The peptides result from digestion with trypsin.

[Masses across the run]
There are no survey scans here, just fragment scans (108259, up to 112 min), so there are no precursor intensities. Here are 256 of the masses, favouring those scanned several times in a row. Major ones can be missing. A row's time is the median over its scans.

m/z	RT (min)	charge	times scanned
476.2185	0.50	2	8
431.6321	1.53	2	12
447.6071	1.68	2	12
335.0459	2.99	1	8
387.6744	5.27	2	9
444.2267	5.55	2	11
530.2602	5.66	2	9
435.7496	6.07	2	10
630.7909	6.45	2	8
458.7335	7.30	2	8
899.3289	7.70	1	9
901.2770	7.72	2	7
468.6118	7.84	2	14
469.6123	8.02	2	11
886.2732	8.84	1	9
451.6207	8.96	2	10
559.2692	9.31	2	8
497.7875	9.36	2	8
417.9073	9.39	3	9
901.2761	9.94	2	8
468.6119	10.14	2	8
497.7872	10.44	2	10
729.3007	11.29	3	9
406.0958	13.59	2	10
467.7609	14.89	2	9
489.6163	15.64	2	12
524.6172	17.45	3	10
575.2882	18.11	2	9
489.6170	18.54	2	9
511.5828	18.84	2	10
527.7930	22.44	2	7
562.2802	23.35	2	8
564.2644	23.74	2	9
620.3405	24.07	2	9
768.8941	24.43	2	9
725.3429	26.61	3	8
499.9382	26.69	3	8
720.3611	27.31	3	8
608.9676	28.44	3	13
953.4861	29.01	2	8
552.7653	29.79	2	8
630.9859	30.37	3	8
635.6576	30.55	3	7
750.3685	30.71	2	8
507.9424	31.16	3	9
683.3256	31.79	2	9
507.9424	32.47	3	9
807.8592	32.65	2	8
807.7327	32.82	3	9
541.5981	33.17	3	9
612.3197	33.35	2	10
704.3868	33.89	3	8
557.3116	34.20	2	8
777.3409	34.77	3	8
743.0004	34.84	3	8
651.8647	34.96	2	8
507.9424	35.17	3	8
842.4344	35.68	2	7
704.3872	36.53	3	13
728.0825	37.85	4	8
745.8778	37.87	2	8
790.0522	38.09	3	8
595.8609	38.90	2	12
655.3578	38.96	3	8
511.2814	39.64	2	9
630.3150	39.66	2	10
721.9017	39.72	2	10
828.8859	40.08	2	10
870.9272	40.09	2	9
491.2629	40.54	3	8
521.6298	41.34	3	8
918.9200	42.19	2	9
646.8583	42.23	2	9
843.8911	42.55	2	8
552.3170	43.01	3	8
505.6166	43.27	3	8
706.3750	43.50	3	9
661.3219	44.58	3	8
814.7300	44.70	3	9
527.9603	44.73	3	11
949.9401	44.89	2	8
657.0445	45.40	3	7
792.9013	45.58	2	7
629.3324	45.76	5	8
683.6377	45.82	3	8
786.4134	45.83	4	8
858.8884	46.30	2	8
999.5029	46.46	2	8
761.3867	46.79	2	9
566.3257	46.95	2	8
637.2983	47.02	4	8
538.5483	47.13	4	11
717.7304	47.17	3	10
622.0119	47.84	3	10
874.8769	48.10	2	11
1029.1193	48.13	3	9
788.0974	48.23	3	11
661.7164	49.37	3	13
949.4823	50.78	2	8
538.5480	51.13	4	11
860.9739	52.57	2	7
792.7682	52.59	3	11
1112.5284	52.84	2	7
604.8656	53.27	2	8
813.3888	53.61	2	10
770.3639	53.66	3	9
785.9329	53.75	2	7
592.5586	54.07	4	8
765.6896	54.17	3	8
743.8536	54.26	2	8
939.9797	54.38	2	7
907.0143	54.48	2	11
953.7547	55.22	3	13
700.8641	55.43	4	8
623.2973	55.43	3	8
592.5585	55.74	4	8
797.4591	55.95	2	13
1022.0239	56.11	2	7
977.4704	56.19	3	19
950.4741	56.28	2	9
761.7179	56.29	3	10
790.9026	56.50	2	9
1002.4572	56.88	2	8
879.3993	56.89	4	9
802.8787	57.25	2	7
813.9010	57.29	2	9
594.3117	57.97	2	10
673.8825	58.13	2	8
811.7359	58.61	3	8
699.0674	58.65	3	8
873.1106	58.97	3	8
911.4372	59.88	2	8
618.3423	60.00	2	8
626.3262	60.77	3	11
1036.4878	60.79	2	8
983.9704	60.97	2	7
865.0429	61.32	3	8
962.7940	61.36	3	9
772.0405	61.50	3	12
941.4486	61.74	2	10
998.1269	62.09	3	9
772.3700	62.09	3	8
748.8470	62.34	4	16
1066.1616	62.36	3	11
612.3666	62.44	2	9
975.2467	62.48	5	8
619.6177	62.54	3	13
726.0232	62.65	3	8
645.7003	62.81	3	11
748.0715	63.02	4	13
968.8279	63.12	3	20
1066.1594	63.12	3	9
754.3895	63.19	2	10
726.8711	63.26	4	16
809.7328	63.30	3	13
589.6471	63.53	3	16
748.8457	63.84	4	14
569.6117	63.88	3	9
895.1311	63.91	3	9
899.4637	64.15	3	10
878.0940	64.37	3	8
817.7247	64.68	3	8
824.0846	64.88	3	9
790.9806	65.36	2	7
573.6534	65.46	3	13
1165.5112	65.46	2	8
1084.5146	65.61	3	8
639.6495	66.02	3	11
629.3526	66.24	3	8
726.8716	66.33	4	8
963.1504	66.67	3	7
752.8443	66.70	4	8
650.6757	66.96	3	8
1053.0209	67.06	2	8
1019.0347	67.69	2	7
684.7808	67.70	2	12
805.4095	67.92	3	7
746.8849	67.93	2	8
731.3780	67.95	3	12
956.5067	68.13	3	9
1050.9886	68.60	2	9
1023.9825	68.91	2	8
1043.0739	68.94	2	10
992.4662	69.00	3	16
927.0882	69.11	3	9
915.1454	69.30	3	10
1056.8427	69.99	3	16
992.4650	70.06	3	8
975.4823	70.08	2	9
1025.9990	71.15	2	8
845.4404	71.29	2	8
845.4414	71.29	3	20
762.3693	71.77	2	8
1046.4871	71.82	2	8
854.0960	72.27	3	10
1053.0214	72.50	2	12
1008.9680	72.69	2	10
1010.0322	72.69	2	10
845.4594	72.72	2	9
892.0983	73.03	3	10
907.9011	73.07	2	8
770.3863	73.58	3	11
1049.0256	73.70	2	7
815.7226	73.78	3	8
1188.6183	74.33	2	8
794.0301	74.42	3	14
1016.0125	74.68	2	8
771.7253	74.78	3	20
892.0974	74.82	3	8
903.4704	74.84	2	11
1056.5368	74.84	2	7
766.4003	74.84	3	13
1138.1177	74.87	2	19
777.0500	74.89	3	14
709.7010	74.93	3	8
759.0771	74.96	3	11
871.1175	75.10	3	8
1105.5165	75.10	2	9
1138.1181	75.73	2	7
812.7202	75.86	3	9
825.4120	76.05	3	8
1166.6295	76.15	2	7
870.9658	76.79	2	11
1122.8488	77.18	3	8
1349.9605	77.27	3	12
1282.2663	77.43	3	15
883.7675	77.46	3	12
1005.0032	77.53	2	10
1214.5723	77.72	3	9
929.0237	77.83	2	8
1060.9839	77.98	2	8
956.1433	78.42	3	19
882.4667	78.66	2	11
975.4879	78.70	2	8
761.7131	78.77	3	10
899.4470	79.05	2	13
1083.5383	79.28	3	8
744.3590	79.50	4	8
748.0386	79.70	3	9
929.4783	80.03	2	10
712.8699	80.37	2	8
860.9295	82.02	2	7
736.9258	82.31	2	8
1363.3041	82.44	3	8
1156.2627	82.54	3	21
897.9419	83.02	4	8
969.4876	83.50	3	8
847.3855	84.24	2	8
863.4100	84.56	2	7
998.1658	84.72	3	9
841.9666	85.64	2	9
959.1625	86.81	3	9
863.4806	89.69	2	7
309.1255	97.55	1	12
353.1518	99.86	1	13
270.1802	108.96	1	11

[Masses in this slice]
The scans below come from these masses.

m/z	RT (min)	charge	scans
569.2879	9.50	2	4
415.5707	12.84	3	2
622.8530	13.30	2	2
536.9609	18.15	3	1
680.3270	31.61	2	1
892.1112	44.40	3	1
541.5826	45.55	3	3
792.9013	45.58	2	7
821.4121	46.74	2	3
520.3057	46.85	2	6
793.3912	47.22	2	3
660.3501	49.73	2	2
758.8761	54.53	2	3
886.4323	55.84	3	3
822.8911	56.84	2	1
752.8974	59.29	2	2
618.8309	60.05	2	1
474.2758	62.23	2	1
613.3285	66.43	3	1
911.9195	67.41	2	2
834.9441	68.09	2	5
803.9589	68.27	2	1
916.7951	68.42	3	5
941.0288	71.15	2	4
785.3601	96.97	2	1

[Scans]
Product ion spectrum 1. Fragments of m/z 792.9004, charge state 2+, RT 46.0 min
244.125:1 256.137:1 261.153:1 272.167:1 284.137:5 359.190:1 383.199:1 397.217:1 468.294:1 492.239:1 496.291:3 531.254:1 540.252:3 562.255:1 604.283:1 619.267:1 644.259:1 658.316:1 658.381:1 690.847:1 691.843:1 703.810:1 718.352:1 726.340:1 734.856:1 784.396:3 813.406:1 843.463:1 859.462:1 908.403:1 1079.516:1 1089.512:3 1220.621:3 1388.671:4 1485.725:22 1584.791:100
Plausible peptides: {"VPWIDDNGTVQVNK": "90%"}
Fragment annotation: 1584.791 is p+; 1485.725 is y13+; 1388.671 is y12+; 784.396 is p-NH3++; 1089.512 is y10+; 496.291 is b4+; 726.340 is b6+; 261.153 is y2+; 468.294 is a4+; 859.462 is y8+; 734.856 is y13-NH3++; 383.199 is b3+; 244.125 is y2-NH3+; 1079.516 is b10-H2O+

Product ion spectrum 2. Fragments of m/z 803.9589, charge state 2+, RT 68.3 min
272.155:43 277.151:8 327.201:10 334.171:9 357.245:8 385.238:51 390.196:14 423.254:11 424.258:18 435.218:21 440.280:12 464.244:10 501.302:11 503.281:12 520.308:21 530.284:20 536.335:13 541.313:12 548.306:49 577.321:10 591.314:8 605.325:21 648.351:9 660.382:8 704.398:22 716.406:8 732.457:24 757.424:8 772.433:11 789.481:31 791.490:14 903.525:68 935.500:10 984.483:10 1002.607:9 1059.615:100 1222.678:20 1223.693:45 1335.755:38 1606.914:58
Plausible peptides: {"TGIIYGVNGPVIYLK": "99%"}
Fragment annotation: 1059.615 is y10+; 903.525 is y8+; 1606.914 is p+; 385.238 is b4+; 548.306 is b5+; 272.155 is b3+; 1335.755 is y12+; 789.481 is y7+; 732.457 is y6+; 704.398 is b7+; 520.308 is a5+; 605.325 is b6+; 530.284 is b5-H2O+; 1222.678 is y11+; 536.335 is y4+; 423.254 is y3+; 334.171 is IYG internal; 1002.607 is y9+; 357.245 is a4+; 716.406 is y13-NH3++; 277.151 is IY internal

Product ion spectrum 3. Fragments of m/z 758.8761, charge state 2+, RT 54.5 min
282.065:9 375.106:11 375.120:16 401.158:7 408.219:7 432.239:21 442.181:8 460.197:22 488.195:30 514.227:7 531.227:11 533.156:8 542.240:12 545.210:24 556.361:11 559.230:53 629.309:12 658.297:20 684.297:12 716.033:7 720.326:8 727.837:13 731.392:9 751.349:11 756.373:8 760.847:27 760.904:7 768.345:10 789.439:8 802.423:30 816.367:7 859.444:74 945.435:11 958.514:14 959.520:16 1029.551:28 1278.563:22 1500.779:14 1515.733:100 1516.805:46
Plausible peptides: {"SDDGLAVGAGLEDLGK": "90%"}
Fragment annotation: 859.444 is y9+; 559.230 is b6+; 802.423 is y8+; 488.195 is b5+; 1029.551 is y11+; 460.197 is a5+; 432.239 is y4+; 658.297 is b7+; 959.520 is y10+ isotope; 958.514 is y10+; 375.106 is b4+; 768.345 is b9-H2O+; 731.392 is y7+

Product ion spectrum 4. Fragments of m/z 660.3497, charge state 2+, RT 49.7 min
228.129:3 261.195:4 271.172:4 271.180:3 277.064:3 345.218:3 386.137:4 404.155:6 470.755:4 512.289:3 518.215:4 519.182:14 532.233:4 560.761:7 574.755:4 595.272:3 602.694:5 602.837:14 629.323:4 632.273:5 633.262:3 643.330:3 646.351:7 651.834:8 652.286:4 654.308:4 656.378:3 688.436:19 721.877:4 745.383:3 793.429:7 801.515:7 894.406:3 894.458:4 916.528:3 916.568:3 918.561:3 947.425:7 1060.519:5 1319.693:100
Plausible peptides: {"DC(+57.02)KDLPAFIIK": "99%"}
Fragment annotation: 1319.693 is p+; 688.436 is y6+; 519.182 is b4+; 602.837 is y10++; 651.834 is p-NH3++; 947.425 is b8+; 801.515 is y7+; 404.155 is b3+; 1060.519 is b9+; 632.273 is b5+; 916.568 is y8+

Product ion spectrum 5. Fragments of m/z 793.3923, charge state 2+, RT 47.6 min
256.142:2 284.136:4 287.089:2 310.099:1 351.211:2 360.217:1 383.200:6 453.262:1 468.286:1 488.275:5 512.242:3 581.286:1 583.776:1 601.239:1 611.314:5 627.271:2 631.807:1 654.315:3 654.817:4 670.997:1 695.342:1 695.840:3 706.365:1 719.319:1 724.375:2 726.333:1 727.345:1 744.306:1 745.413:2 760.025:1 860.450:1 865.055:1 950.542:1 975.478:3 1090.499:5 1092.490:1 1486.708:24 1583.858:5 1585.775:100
Against scan 1, the neutral mass is about 0.98 Da heavier. Shared peaks include scan 1's b3+ and b6+. Shifted by that mass: that scan's y8+ to 860.450, y10+ to 1090.499, y13+ to 1486.708.
Plausible peptides: {"VPWIDDN(+0.98)GTVQVNK": "98%"}
Fragment annotation: 1585.775 is p+; 1486.708 is y13+; 383.200 is b3+; 488.275 is y4+; 611.314 is b5+; 1090.499 is y10+; 975.478 is y9+; 627.271 is PWIDD internal; 745.413 is y7+; 360.217 is y3+; 860.450 is y8+; 695.342 is y12++; 726.333 is b6+

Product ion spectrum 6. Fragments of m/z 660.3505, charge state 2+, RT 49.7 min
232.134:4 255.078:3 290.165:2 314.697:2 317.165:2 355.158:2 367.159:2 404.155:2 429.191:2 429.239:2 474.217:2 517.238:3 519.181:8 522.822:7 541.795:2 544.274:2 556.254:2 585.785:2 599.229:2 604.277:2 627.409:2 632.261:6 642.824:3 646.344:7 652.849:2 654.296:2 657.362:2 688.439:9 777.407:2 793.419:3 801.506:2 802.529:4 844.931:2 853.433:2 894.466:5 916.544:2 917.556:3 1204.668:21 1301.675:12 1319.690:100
Same precursor as scan 4 and at about the same time. Recurring here: that scan's b3+, b4+, b5+, y6+ and y7+.
Plausible peptides: {"DC(+57.02)KDLPAFIIK": "99%"}
Fragment annotation: 1319.690 is p+; 1204.668 is y10+; 688.439 is y6+; 519.181 is b4+; 522.822 is y9++; 632.261 is b5+; 517.238 is C(+57.02)KDL internal; 801.506 is y7+; 474.217 is b8++; 916.544 is y8+; 404.155 is b3+

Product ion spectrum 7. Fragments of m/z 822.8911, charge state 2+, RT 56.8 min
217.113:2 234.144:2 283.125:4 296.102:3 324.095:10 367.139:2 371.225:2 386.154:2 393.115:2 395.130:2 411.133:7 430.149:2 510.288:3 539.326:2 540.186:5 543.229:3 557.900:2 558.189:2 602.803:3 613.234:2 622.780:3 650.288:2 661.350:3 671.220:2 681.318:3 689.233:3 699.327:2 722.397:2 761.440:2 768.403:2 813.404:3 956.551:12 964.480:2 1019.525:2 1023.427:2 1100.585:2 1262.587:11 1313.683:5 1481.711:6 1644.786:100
Plausible peptides: {"YC(+57.02)SFMPVHIYLSK": "99%"}
Fragment annotation: 1644.786 is p+; 956.551 is y8+; 324.095 is b2+; 411.133 is b3+; 1481.711 is y12+; 540.186 is b4-H2O+; 689.233 is b5+; 661.350 is y11++; 296.102 is a2+; 510.288 is y4+; 217.113 is y2-NH3+; 671.220 is b5-H2O+; 234.144 is y2+; 393.115 is b3-H2O+; 558.189 is b4+

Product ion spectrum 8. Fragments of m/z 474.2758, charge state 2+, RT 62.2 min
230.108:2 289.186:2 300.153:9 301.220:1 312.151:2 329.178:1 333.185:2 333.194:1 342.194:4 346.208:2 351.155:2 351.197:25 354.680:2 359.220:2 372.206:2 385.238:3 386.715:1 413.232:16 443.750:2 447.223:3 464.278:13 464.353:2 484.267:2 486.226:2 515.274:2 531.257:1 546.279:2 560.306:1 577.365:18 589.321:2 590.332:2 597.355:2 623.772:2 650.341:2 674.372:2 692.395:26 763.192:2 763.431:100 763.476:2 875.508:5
Plausible peptides: {"AIADLLFGK": "90%"}
Fragment annotation: 763.431 is y7+; 692.395 is y6+; 351.197 is y3+; 577.365 is y5+; 413.232 is IADL internal; 464.278 is y4+; 300.153 is IAD internal; 597.355 is b6+; 289.186 is y5++; 674.372 is y6-H2O+; 484.267 is b5+

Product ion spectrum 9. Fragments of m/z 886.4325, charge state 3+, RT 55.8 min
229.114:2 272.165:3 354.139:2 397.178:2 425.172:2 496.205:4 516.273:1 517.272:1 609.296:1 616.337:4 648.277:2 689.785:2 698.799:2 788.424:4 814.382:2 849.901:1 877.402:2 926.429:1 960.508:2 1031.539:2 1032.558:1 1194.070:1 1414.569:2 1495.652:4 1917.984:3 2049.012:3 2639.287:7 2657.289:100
Plausible peptides: {"(-17.03)-QANGAALMHYGDTTVLATATASKEPR": "90%"}
Fragment annotation: 2657.289 is p+; 616.337 is y5+; 788.424 is y7+; 496.205 is b6+; 1495.652 is b15-H2O+; 1917.984 is y18+; 2049.012 is y19+; 272.165 is y2+; 877.402 is b9+; 397.178 is a5+; 425.172 is b5+; 960.508 is y9+; 648.277 is b13-H2O++; 354.139 is b4+; 698.799 is b14-H2O++; 1031.539 is y10+; 609.296 is b7+; 926.429 is b19-H2O++; 516.273 is y10++

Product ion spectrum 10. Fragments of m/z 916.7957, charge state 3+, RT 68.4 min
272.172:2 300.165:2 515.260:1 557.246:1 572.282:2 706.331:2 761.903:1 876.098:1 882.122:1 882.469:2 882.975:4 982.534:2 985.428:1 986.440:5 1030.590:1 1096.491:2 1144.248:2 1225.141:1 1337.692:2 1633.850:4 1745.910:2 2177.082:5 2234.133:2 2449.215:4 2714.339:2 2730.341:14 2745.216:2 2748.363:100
Plausible peptides: {"LWTNGPIADKLQQGLQPVVDHATC(+57.02)S": "90%"}
Fragment annotation: 2748.363 is p+; 2177.082 is y20+; 2449.215 is y23+; 882.975 is b16++ isotope; 1096.491 is y10-NH3+; 1337.692 is b12+; 706.331 is y13++; 882.469 is b16++; 2234.133 is y21+; 1745.910 is b16-H2O+; 572.282 is b5+; 272.172 is a2+; 300.165 is b2+; 761.903 is b14++; 557.246 is y10++; 515.260 is b4+; 985.428 is y9+

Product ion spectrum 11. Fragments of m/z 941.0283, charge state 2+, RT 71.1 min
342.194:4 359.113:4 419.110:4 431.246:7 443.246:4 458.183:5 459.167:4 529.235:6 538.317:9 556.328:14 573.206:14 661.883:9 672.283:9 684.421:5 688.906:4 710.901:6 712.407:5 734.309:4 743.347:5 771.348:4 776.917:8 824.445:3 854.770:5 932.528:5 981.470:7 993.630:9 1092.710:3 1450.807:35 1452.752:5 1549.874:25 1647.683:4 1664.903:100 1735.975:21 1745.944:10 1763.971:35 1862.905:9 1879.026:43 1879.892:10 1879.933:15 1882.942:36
Plausible peptides: {"LVETLKPLVVNDEVDVV": "99%"}
Fragment annotation: 1664.903 is b15+; 1763.971 is b16+; 1450.807 is b13+; 1549.874 is b14+; 1735.975 is a16+; 556.328 is b5+; 1745.944 is b16-H2O+; 993.630 is b9+; 538.317 is b5-H2O+; 431.246 is y4+; 710.901 is y13-H2O++; 684.421 is b6+; 932.528 is p-NH3++; 458.183 is VNDE internal; 771.348 is y7-H2O+; 459.167 is DEVD internal; 443.246 is b4+; 342.194 is b3+; 824.445 is b15-NH3++; 1092.710 is b10+

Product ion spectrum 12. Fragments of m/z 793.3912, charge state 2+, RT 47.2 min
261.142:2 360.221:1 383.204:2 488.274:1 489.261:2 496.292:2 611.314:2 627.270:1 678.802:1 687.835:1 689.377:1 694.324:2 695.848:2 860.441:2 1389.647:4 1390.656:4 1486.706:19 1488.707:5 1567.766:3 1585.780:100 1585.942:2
Same precursor as scan 5 and at about the same time. A modification may sit on another residue here, which would move the fragments between the two sites. The peaks in common include scan 5's b3+, b5+, y3+, y8+ and y13+.
Plausible peptides: {"VPWIDDNGTVQ(+0.98)VNK": "90%", "VPWIDDN(+0.98)GTVQVNK": "5%"}
Fragment annotation (best match): 1585.780 is p+; 1486.706 is y13+; 1390.656 is y12+ isotope; 1389.647 is y12+; 611.314 is b5+; 860.441 is y8+; 383.204 is b3+; 496.292 is b4+; 489.261 is y4+; 360.221 is y3+; 627.270 is PWIDD internal; 689.377 is y6+

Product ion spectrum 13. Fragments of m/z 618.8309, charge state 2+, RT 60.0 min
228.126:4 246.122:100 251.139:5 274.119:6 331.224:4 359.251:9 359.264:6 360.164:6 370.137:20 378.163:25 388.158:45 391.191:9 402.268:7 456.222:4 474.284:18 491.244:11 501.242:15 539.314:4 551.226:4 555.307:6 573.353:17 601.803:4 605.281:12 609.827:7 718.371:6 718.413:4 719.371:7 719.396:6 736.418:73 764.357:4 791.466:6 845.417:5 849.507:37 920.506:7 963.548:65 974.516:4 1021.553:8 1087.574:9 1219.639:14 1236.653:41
Plausible peptides: {"C(+57.02)INLYVDLVK": "99%"}
Fragment annotation: 246.122 is a2+; 736.418 is y6+; 963.548 is y8+; 388.158 is b3+; 1236.653 is p+; 849.507 is y7+; 378.163 is YVD internal; 474.284 is y4+; 573.353 is y5+; 501.242 is b4+; 491.244 is LYVD internal; 391.191 is NLY internal; 609.827 is p-H2O++; 719.396 is y6-NH3+; 359.264 is y3+; 274.119 is b2+; 360.164 is a3+; 718.413 is y6-H2O+

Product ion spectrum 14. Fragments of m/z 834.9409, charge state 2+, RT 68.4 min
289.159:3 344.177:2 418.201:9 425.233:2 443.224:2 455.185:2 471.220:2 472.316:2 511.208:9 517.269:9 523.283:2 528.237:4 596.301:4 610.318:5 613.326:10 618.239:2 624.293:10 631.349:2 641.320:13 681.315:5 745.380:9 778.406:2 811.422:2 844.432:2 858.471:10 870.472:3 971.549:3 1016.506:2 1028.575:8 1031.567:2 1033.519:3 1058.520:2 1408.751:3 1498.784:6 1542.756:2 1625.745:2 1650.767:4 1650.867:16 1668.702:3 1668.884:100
Plausible peptides: {"LGGENGIGIIDIVENR": "99%"}
Fragment annotation: 1668.884 is p+; 641.320 is b7+; 613.326 is y5-NH3+; 624.293 is b7-NH3+; 858.471 is y7+; 745.380 is y6+; 511.208 is b6-NH3+; 418.201 is y3+; 517.269 is y4+; 1028.575 is y9+; 1498.784 is y14+; 681.315 is b8-NH3+; 528.237 is b6+; 971.549 is y8+; 289.159 is y2+; 811.422 is b9+; 443.224 is a5+; 778.406 is y15++; 471.220 is b5+

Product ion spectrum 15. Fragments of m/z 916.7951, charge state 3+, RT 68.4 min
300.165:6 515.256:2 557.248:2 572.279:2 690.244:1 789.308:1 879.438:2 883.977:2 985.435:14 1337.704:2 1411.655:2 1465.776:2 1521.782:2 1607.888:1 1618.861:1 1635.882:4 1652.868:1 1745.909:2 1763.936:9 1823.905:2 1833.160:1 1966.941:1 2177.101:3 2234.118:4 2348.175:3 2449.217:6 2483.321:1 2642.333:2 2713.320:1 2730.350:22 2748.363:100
The same precursor as scan 10 and at about the same time. Shared peaks include that scan's b4+, b5+, b12+, y9+, y10++, y20+, y21+ and y23+.
Plausible peptides: {"LWTNGPIADKLQQGLQPVVDHATC(+57.02)S": "99%"}
Fragment annotation: 2748.363 is p+; 985.435 is y9+; 1763.936 is b16+; 300.165 is b2+; 2449.217 is y23+; 1635.882 is b15+; 2234.118 is y21+; 2177.101 is y20+; 2348.175 is y22+; 1745.909 is b16-H2O+; 557.248 is y10++; 1411.655 is y13+; 1465.776 is b13+; 572.279 is b5+; 515.256 is b4+; 1337.704 is b12+; 1966.941 is y18+; 789.308 is y7+; 2483.321 is b23+; 1607.888 is a15+; 690.244 is y6+; 1618.861 is b15-NH3+

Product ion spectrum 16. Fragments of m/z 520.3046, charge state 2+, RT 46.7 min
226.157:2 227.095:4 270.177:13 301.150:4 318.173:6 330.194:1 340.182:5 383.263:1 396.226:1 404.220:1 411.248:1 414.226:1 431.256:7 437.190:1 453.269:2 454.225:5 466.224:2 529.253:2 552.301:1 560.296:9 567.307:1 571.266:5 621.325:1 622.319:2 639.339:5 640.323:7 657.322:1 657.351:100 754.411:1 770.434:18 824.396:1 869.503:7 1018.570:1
Plausible peptides: {"GLVIPELNGK": "99%"}
Fragment annotation: 657.351 is y6+; 770.434 is y7+; 270.177 is b3+; 560.296 is y5+; 431.256 is y4+; 640.323 is y6-NH3+; 869.503 is y8+; 318.173 is y3+; 340.182 is IPE internal; 454.225 is PELN internal; 639.339 is y6-H2O+; 301.150 is y3-NH3+; 453.269 is IPEL internal; 383.263 is b4+; 414.226 is y4-NH3+

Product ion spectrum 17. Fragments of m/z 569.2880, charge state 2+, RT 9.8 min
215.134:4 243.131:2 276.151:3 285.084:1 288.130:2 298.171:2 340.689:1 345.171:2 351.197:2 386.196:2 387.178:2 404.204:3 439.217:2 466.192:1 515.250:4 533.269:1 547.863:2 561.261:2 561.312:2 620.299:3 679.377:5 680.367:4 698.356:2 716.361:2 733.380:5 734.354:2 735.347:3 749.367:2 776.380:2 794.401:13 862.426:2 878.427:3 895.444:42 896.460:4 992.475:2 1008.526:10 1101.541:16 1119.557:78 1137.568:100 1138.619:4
Plausible peptides: {"ELTDKFQEK": "95%"}
Fragment annotation: 1137.568 is p+; 895.444 is y7+; 794.401 is y6+; 1008.526 is y8+; 679.377 is y5+; 215.134 is a2+; 878.427 is y7-NH3+; 276.151 is y2+; 404.204 is y3+; 243.131 is b2+; 734.354 is b6+; 345.171 is TDK internal; 387.178 is y3-NH3+; 862.426 is b7+; 439.217 is y7-H2O++; 716.361 is b6-H2O+; 776.380 is y6-H2O+; 386.196 is y3-H2O+; 533.269 is y4-H2O+

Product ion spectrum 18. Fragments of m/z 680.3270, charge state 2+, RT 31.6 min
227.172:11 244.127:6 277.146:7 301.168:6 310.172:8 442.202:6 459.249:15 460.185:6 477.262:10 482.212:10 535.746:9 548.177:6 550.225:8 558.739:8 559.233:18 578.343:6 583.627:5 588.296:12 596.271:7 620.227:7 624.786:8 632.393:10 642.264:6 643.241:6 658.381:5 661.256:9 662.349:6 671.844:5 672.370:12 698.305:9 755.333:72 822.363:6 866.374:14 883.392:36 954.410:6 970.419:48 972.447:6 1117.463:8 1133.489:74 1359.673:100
Plausible peptides: {"ILYSQGC(+57.02)DLYK": "99%"}
Fragment annotation: 1133.489 is y9+; 755.333 is y6+; 970.419 is y8+; 883.392 is y7+; 459.249 is b4-H2O+; 866.374 is y7-NH3+; 588.296 is b5-NH3+; 227.172 is b2+; 477.262 is b4+; 698.305 is y5+; 310.172 is y2+; 558.739 is y9-NH3++; 822.363 is b7+; 442.202 is y7++; 662.349 is b6+

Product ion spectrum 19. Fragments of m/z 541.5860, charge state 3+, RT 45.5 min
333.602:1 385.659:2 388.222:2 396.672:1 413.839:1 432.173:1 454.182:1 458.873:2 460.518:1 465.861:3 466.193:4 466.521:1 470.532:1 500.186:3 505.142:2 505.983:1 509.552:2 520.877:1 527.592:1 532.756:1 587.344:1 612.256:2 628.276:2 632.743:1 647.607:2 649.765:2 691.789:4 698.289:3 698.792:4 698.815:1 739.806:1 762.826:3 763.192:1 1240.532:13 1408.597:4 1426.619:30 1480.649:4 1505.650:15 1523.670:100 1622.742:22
Plausible peptides: unknown

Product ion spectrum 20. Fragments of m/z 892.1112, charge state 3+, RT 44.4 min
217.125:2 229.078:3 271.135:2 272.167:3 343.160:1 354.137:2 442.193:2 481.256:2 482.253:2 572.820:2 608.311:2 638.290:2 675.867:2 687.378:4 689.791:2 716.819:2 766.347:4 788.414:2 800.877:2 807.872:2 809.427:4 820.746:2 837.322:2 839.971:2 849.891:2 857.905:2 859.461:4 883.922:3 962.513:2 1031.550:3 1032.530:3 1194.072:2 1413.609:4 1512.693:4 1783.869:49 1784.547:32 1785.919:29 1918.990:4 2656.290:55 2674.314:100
Relative to scan 9, the neutral mass is about 17.04 Da heavier. Recurring here: scan 9's y2+, y7+ and y10+.
Plausible peptides: {"QANGAALMHYGDTTVLATATASKEPR": "90%"}
Fragment annotation: 2674.314 is p+; 1413.609 is b14-H2O+; 687.378 is y6+; 1512.693 is b15-H2O+; 859.461 is y8+; 809.427 is y16++; 1031.550 is y10+; 272.167 is y2+; 572.820 is y11++; 354.137 is b4-NH3+; 857.905 is b17++; 608.311 is b7-H2O+; 788.414 is y7+

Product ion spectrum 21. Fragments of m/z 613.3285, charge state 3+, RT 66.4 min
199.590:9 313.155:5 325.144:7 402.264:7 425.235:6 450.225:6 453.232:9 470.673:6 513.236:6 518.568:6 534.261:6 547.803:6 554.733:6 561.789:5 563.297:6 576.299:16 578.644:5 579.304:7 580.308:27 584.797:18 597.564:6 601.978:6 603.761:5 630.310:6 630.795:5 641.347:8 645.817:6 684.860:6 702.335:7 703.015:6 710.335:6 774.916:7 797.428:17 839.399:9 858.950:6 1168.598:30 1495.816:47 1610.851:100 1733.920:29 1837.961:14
Plausible peptides: {"NLDTLLHPQFDAAALKA": "45%"}
Fragment annotation: 1610.851 is y15+; 1495.816 is y14+; 1168.598 is y11+; 584.797 is y11++; 797.428 is y15-NH3++; 576.299 is y11-NH3++; 1837.961 is p+; 641.347 is y12++; 325.144 is b3-H2O+; 402.264 is y4+; 710.335 is b13-NH3++

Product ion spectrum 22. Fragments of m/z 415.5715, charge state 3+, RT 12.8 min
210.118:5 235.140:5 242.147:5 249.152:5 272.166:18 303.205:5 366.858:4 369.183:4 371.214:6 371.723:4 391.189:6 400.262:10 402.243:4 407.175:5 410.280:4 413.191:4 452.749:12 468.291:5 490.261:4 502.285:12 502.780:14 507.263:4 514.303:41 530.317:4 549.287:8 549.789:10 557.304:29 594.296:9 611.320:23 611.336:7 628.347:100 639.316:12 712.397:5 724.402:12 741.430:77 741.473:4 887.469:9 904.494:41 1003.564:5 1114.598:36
Plausible peptides: {"IQVYINNKPR": "99%"}
Fragment annotation: 628.347 is y5+; 741.430 is y6+; 904.494 is y7+; 514.303 is y4+; 1114.598 is y9-NH3+; 611.320 is y5-NH3+; 272.166 is y2+; 502.285 is y8++; 452.749 is y7++; 724.402 is y6-NH3+; 400.262 is y3+; 887.469 is y7-NH3+; 371.214 is y6++; 242.147 is b2+; 1003.564 is y8+; 490.261 is VYIN internal

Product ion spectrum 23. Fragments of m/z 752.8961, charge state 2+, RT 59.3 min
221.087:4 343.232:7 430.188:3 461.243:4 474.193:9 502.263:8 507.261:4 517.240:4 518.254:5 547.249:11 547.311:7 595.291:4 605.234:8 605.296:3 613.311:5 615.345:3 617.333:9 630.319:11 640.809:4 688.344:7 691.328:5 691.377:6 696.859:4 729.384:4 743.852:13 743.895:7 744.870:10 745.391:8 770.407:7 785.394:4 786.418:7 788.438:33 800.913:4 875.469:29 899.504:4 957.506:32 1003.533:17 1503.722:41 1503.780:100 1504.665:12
Plausible peptides: {"LLGSMQSPIANFAR": "90%"}
Fragment annotation: 788.438 is y7+; 875.469 is y8+; 1003.533 is y9+; 630.319 is b6+; 502.263 is b5+; 743.895 is p-H2O++; 691.377 is y6+; 613.311 is b6-NH3+; 507.261 is y4+

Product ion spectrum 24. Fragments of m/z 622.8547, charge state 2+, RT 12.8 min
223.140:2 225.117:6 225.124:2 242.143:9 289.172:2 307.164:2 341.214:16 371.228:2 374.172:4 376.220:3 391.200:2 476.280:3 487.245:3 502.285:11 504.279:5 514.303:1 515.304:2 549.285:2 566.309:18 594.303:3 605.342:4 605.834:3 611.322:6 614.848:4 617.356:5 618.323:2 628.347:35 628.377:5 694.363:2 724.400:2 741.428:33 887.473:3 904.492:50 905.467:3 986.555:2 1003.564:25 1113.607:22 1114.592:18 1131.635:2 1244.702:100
The same neutral mass as scan 22, in a different charge state and at about the same time. The peaks in common include scan 22's b2+, y4+, y5+, y6+, y7+, y8+ and y8++.
Plausible peptides: {"IQVYINNKPR": "99%"}
Fragment annotation: 1244.702 is p+; 904.492 is y7+; 628.347 is y5+; 741.428 is y6+; 1003.564 is y8+; 1114.592 is y9-NH3+; 566.309 is y9++; 341.214 is b3+; 502.285 is y8++; 242.143 is b2+; 611.322 is y5-NH3+; 617.356 is b5+; 504.279 is b4+; 887.473 is y7-NH3+; 376.220 is VYI internal; 476.280 is a4+; 487.245 is b4-NH3+; 225.124 is b2-NH3+; 1131.635 is y9+; 371.228 is y6++; 724.400 is y6-NH3+; 986.555 is y8-NH3+; 514.303 is y4+

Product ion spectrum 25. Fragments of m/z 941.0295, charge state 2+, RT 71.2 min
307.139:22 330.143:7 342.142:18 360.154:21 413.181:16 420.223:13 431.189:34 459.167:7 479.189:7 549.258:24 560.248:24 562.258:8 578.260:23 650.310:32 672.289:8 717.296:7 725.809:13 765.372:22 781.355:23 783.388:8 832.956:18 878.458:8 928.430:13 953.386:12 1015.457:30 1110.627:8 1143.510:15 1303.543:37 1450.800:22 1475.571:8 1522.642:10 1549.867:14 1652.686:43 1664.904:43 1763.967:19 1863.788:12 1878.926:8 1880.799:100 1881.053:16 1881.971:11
Plausible peptides: {"LVETLKPLVVNDEVDVV": "50%"}
Fragment annotation: 1664.904 is b15+; 1450.800 is b13+; 1763.967 is b16+; 832.956 is b15++; 1881.053 is p+; 1549.867 is b14+

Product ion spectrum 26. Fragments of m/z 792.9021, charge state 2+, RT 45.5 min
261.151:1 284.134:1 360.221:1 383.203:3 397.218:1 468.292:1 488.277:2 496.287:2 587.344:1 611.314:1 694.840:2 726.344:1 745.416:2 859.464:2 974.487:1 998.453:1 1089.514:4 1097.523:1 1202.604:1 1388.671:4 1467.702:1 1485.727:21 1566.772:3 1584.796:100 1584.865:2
Same precursor as scan 1 and at about the same time. Shared peaks include that scan's b3+, b4+, b6+, y2+, y8+, y10+, y12+ and y13+.
Plausible peptides: {"VPWIDDNGTVQVNK": "99%"}
Fragment annotation: 1584.796 is p+; 1485.727 is y13+; 1089.514 is y10+; 1388.671 is y12+; 383.203 is b3+; 694.840 is y12++; 496.287 is b4+; 488.277 is y4+; 859.464 is y8+; 745.416 is y7+; 974.487 is y9+; 1202.604 is y11+; 998.453 is b9+; 1097.523 is b10+; 360.221 is y3+; 726.344 is b6+; 1467.702 is y13-H2O+; 611.314 is b5+; 468.292 is a4+; 261.151 is y2+; 587.344 is y5+; 397.218 is PWI internal

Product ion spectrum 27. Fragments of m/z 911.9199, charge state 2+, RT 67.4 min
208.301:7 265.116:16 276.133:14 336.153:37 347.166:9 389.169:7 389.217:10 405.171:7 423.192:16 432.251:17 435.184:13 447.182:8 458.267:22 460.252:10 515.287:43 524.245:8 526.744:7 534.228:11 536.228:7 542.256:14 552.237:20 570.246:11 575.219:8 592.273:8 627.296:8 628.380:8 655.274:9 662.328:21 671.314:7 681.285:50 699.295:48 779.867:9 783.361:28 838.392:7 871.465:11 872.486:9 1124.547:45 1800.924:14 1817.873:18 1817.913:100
Plausible peptides: {"TYASFEPMLDYC(+57.02)VVK": "90%"}
Fragment annotation: 681.285 is b6-H2O+; 699.295 is b6+; 1124.547 is y9+; 336.153 is b3+; 783.361 is y6+; 552.237 is b5-H2O+; 423.192 is b4+; 265.116 is b2+; 542.256 is a5+; 435.184 is ASFE internal; 570.246 is b5+; 779.867 is y13++; 627.296 is y10++; 405.171 is b4-H2O+
Likely interfering peptide: FGAIAMASSLDQIGPVSR, 2+, precursor 910.47. Ions: 276.133 is b3+; 389.217 is b4+; 458.267 is y4+; 460.252 is b5+; 515.287 is y5+; 662.328 is b7+

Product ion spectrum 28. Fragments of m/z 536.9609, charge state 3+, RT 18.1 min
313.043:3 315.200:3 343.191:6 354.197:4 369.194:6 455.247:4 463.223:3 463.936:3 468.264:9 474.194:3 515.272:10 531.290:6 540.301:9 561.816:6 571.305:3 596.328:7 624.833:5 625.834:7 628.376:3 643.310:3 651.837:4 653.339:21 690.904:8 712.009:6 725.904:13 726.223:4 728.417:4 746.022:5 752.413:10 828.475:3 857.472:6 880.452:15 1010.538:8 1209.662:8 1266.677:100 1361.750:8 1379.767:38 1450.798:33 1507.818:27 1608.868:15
Plausible peptides: {"TGAIGSLKEVNAVGHR": "99%"}
Fragment annotation: 1266.677 is y12+; 1379.767 is y13+; 1450.798 is y14+; 1507.818 is y15+; 653.339 is y6+; 1608.868 is p+; 725.904 is y14++; 752.413 is y7+; 468.264 is y4+; 1361.750 is y13-H2O+; 1209.662 is y11+; 596.328 is y11-H2O++; 531.290 is p-NH3+++; 857.472 is b9+; 369.194 is y3+; 561.816 is y10++; 343.191 is b4+; 624.833 is y12-H2O++; 728.417 is b8+; 315.200 is a4+; 571.305 is b12++

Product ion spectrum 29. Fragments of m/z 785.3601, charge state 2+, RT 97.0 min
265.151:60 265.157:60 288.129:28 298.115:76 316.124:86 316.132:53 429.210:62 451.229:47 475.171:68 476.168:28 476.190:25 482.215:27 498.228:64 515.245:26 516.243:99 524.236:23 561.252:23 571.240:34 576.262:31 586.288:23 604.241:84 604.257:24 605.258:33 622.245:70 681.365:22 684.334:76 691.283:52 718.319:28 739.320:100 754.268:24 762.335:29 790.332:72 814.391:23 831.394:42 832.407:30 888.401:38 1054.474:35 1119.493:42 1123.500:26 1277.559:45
Plausible peptides: {"EWISPAFC(+57.02)QWFV": "99%"}
Fragment annotation: 739.320 is y5+; 516.243 is b4+; 298.115 is b2-H2O+; 684.334 is b6+; 790.332 is PAFC(+57.02)QW internal; 622.245 is FC(+57.02)QW internal; 475.171 is C(+57.02)QW internal; 498.228 is b4-H2O+; 429.210 is b3+; 265.157 is y2+; 316.132 is b2+; 451.229 is y3+; 831.394 is b7+; 1119.493 is b9+; 1054.474 is y8+; 288.129 is a2+; 1123.500 is y9-H2O+

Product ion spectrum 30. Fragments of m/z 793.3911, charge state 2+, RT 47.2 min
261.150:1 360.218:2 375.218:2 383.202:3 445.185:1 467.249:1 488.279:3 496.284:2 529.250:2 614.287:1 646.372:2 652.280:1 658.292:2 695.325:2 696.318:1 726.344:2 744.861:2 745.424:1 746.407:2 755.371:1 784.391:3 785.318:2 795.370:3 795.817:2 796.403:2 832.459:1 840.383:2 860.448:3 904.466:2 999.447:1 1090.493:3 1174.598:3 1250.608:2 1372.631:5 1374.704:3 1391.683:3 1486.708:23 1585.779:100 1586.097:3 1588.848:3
The same precursor as scan 12 and at about the same time. A modification may sit on another residue here, which would move the fragments between the two sites. Recurring here: scan 12's b3+, b4+, y3+, y8+ and y13+.
Plausible peptides: {"VPWIDDN(+0.98)GTVQVNK": "55%"}
Fragment annotation: 1585.779 is p+; 1486.708 is y13+; 1372.631 is y12-NH3+; 784.391 is p-H2O++; 860.448 is y8+; 488.279 is y4+; 383.202 is b3+; 1090.493 is y10+; 496.284 is b4+; 726.344 is b6+; 360.218 is y3+; 695.325 is y12++; 745.424 is y7+; 261.150 is y2+; 999.447 is b9+

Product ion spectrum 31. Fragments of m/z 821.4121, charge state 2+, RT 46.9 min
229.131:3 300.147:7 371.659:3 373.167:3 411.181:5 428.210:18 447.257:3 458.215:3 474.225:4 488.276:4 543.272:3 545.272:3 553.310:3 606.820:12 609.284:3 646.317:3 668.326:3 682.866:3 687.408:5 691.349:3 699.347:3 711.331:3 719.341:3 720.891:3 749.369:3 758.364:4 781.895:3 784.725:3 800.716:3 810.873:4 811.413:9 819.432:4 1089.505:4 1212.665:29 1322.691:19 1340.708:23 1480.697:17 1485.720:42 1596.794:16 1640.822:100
Plausible peptides: {"(+57.02)-VPWIDDNGTVQVNK": "40%"}
Fragment annotation: 1485.720 is y13+; 488.276 is y4+; 1089.505 is y10+; 553.310 is b4+; 668.326 is b5+

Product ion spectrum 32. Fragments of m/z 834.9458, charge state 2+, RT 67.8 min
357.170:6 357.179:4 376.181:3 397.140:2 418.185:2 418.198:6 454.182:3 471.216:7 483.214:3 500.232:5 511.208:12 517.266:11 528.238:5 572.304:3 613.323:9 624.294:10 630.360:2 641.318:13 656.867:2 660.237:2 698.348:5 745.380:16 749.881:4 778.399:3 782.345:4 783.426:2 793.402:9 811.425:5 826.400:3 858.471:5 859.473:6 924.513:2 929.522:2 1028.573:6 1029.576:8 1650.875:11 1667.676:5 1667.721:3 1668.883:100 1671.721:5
Same precursor as scan 14. The peaks in common include that scan's b7+, b9+, y3+, y4+, y6+, y7+, y9+ and y15++.
Plausible peptides: {"LGGENGIGIIDIVENR": "99%"}
Fragment annotation: 1668.883 is p+; 745.380 is y6+; 641.318 is b7+; 511.208 is b6-NH3+; 517.266 is y4+; 624.294 is b7-NH3+; 613.323 is y5-NH3+; 471.216 is b5+; 418.198 is y3+; 1028.573 is y9+; 698.348 is b8+; 811.425 is b9+; 858.471 is y7+; 528.238 is b6+; 357.179 is b4+; 778.399 is y15++; 630.360 is y5+; 656.867 is y12++; 924.513 is b10+

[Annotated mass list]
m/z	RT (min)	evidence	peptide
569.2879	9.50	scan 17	ELTDKFQEK
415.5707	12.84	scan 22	IQVYINNKPR
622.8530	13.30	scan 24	IQVYINNKPR
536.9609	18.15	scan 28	TGAIGSLKEVNAVGHR
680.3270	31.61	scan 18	ILYSQGC(+57.02)DLYK
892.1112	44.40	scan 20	QANGAALMHYGDTTVLATATASKEPR
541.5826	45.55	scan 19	unknown
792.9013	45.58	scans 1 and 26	VPWIDDNGTVQVNK
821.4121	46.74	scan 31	(+57.02)-VPWIDDNGTVQVNK (only a guess)
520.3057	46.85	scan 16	GLVIPELNGK
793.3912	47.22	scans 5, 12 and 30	VPWIDDN(+0.98)GTVQVNK
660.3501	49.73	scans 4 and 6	DC(+57.02)KDLPAFIIK
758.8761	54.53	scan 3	SDDGLAVGAGLEDLGK
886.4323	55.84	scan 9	(-17.03)-QANGAALMHYGDTTVLATATASKEPR
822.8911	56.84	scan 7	YC(+57.02)SFMPVHIYLSK
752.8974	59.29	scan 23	LLGSMQSPIANFAR
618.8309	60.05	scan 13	C(+57.02)INLYVDLVK
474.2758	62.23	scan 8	AIADLLFGK
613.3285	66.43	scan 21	NLDTLLHPQFDAAALKA (only a guess)
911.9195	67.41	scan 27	TYASFEPMLDYC(+57.02)VVK
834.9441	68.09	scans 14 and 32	LGGENGIGIIDIVENR
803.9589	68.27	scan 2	TGIIYGVNGPVIYLK
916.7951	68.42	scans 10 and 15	LWTNGPIADKLQQGLQPVVDHATC(+57.02)S
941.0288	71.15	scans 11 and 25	LVETLKPLVVNDEVDVV
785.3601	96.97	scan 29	EWISPAFC(+57.02)QWFV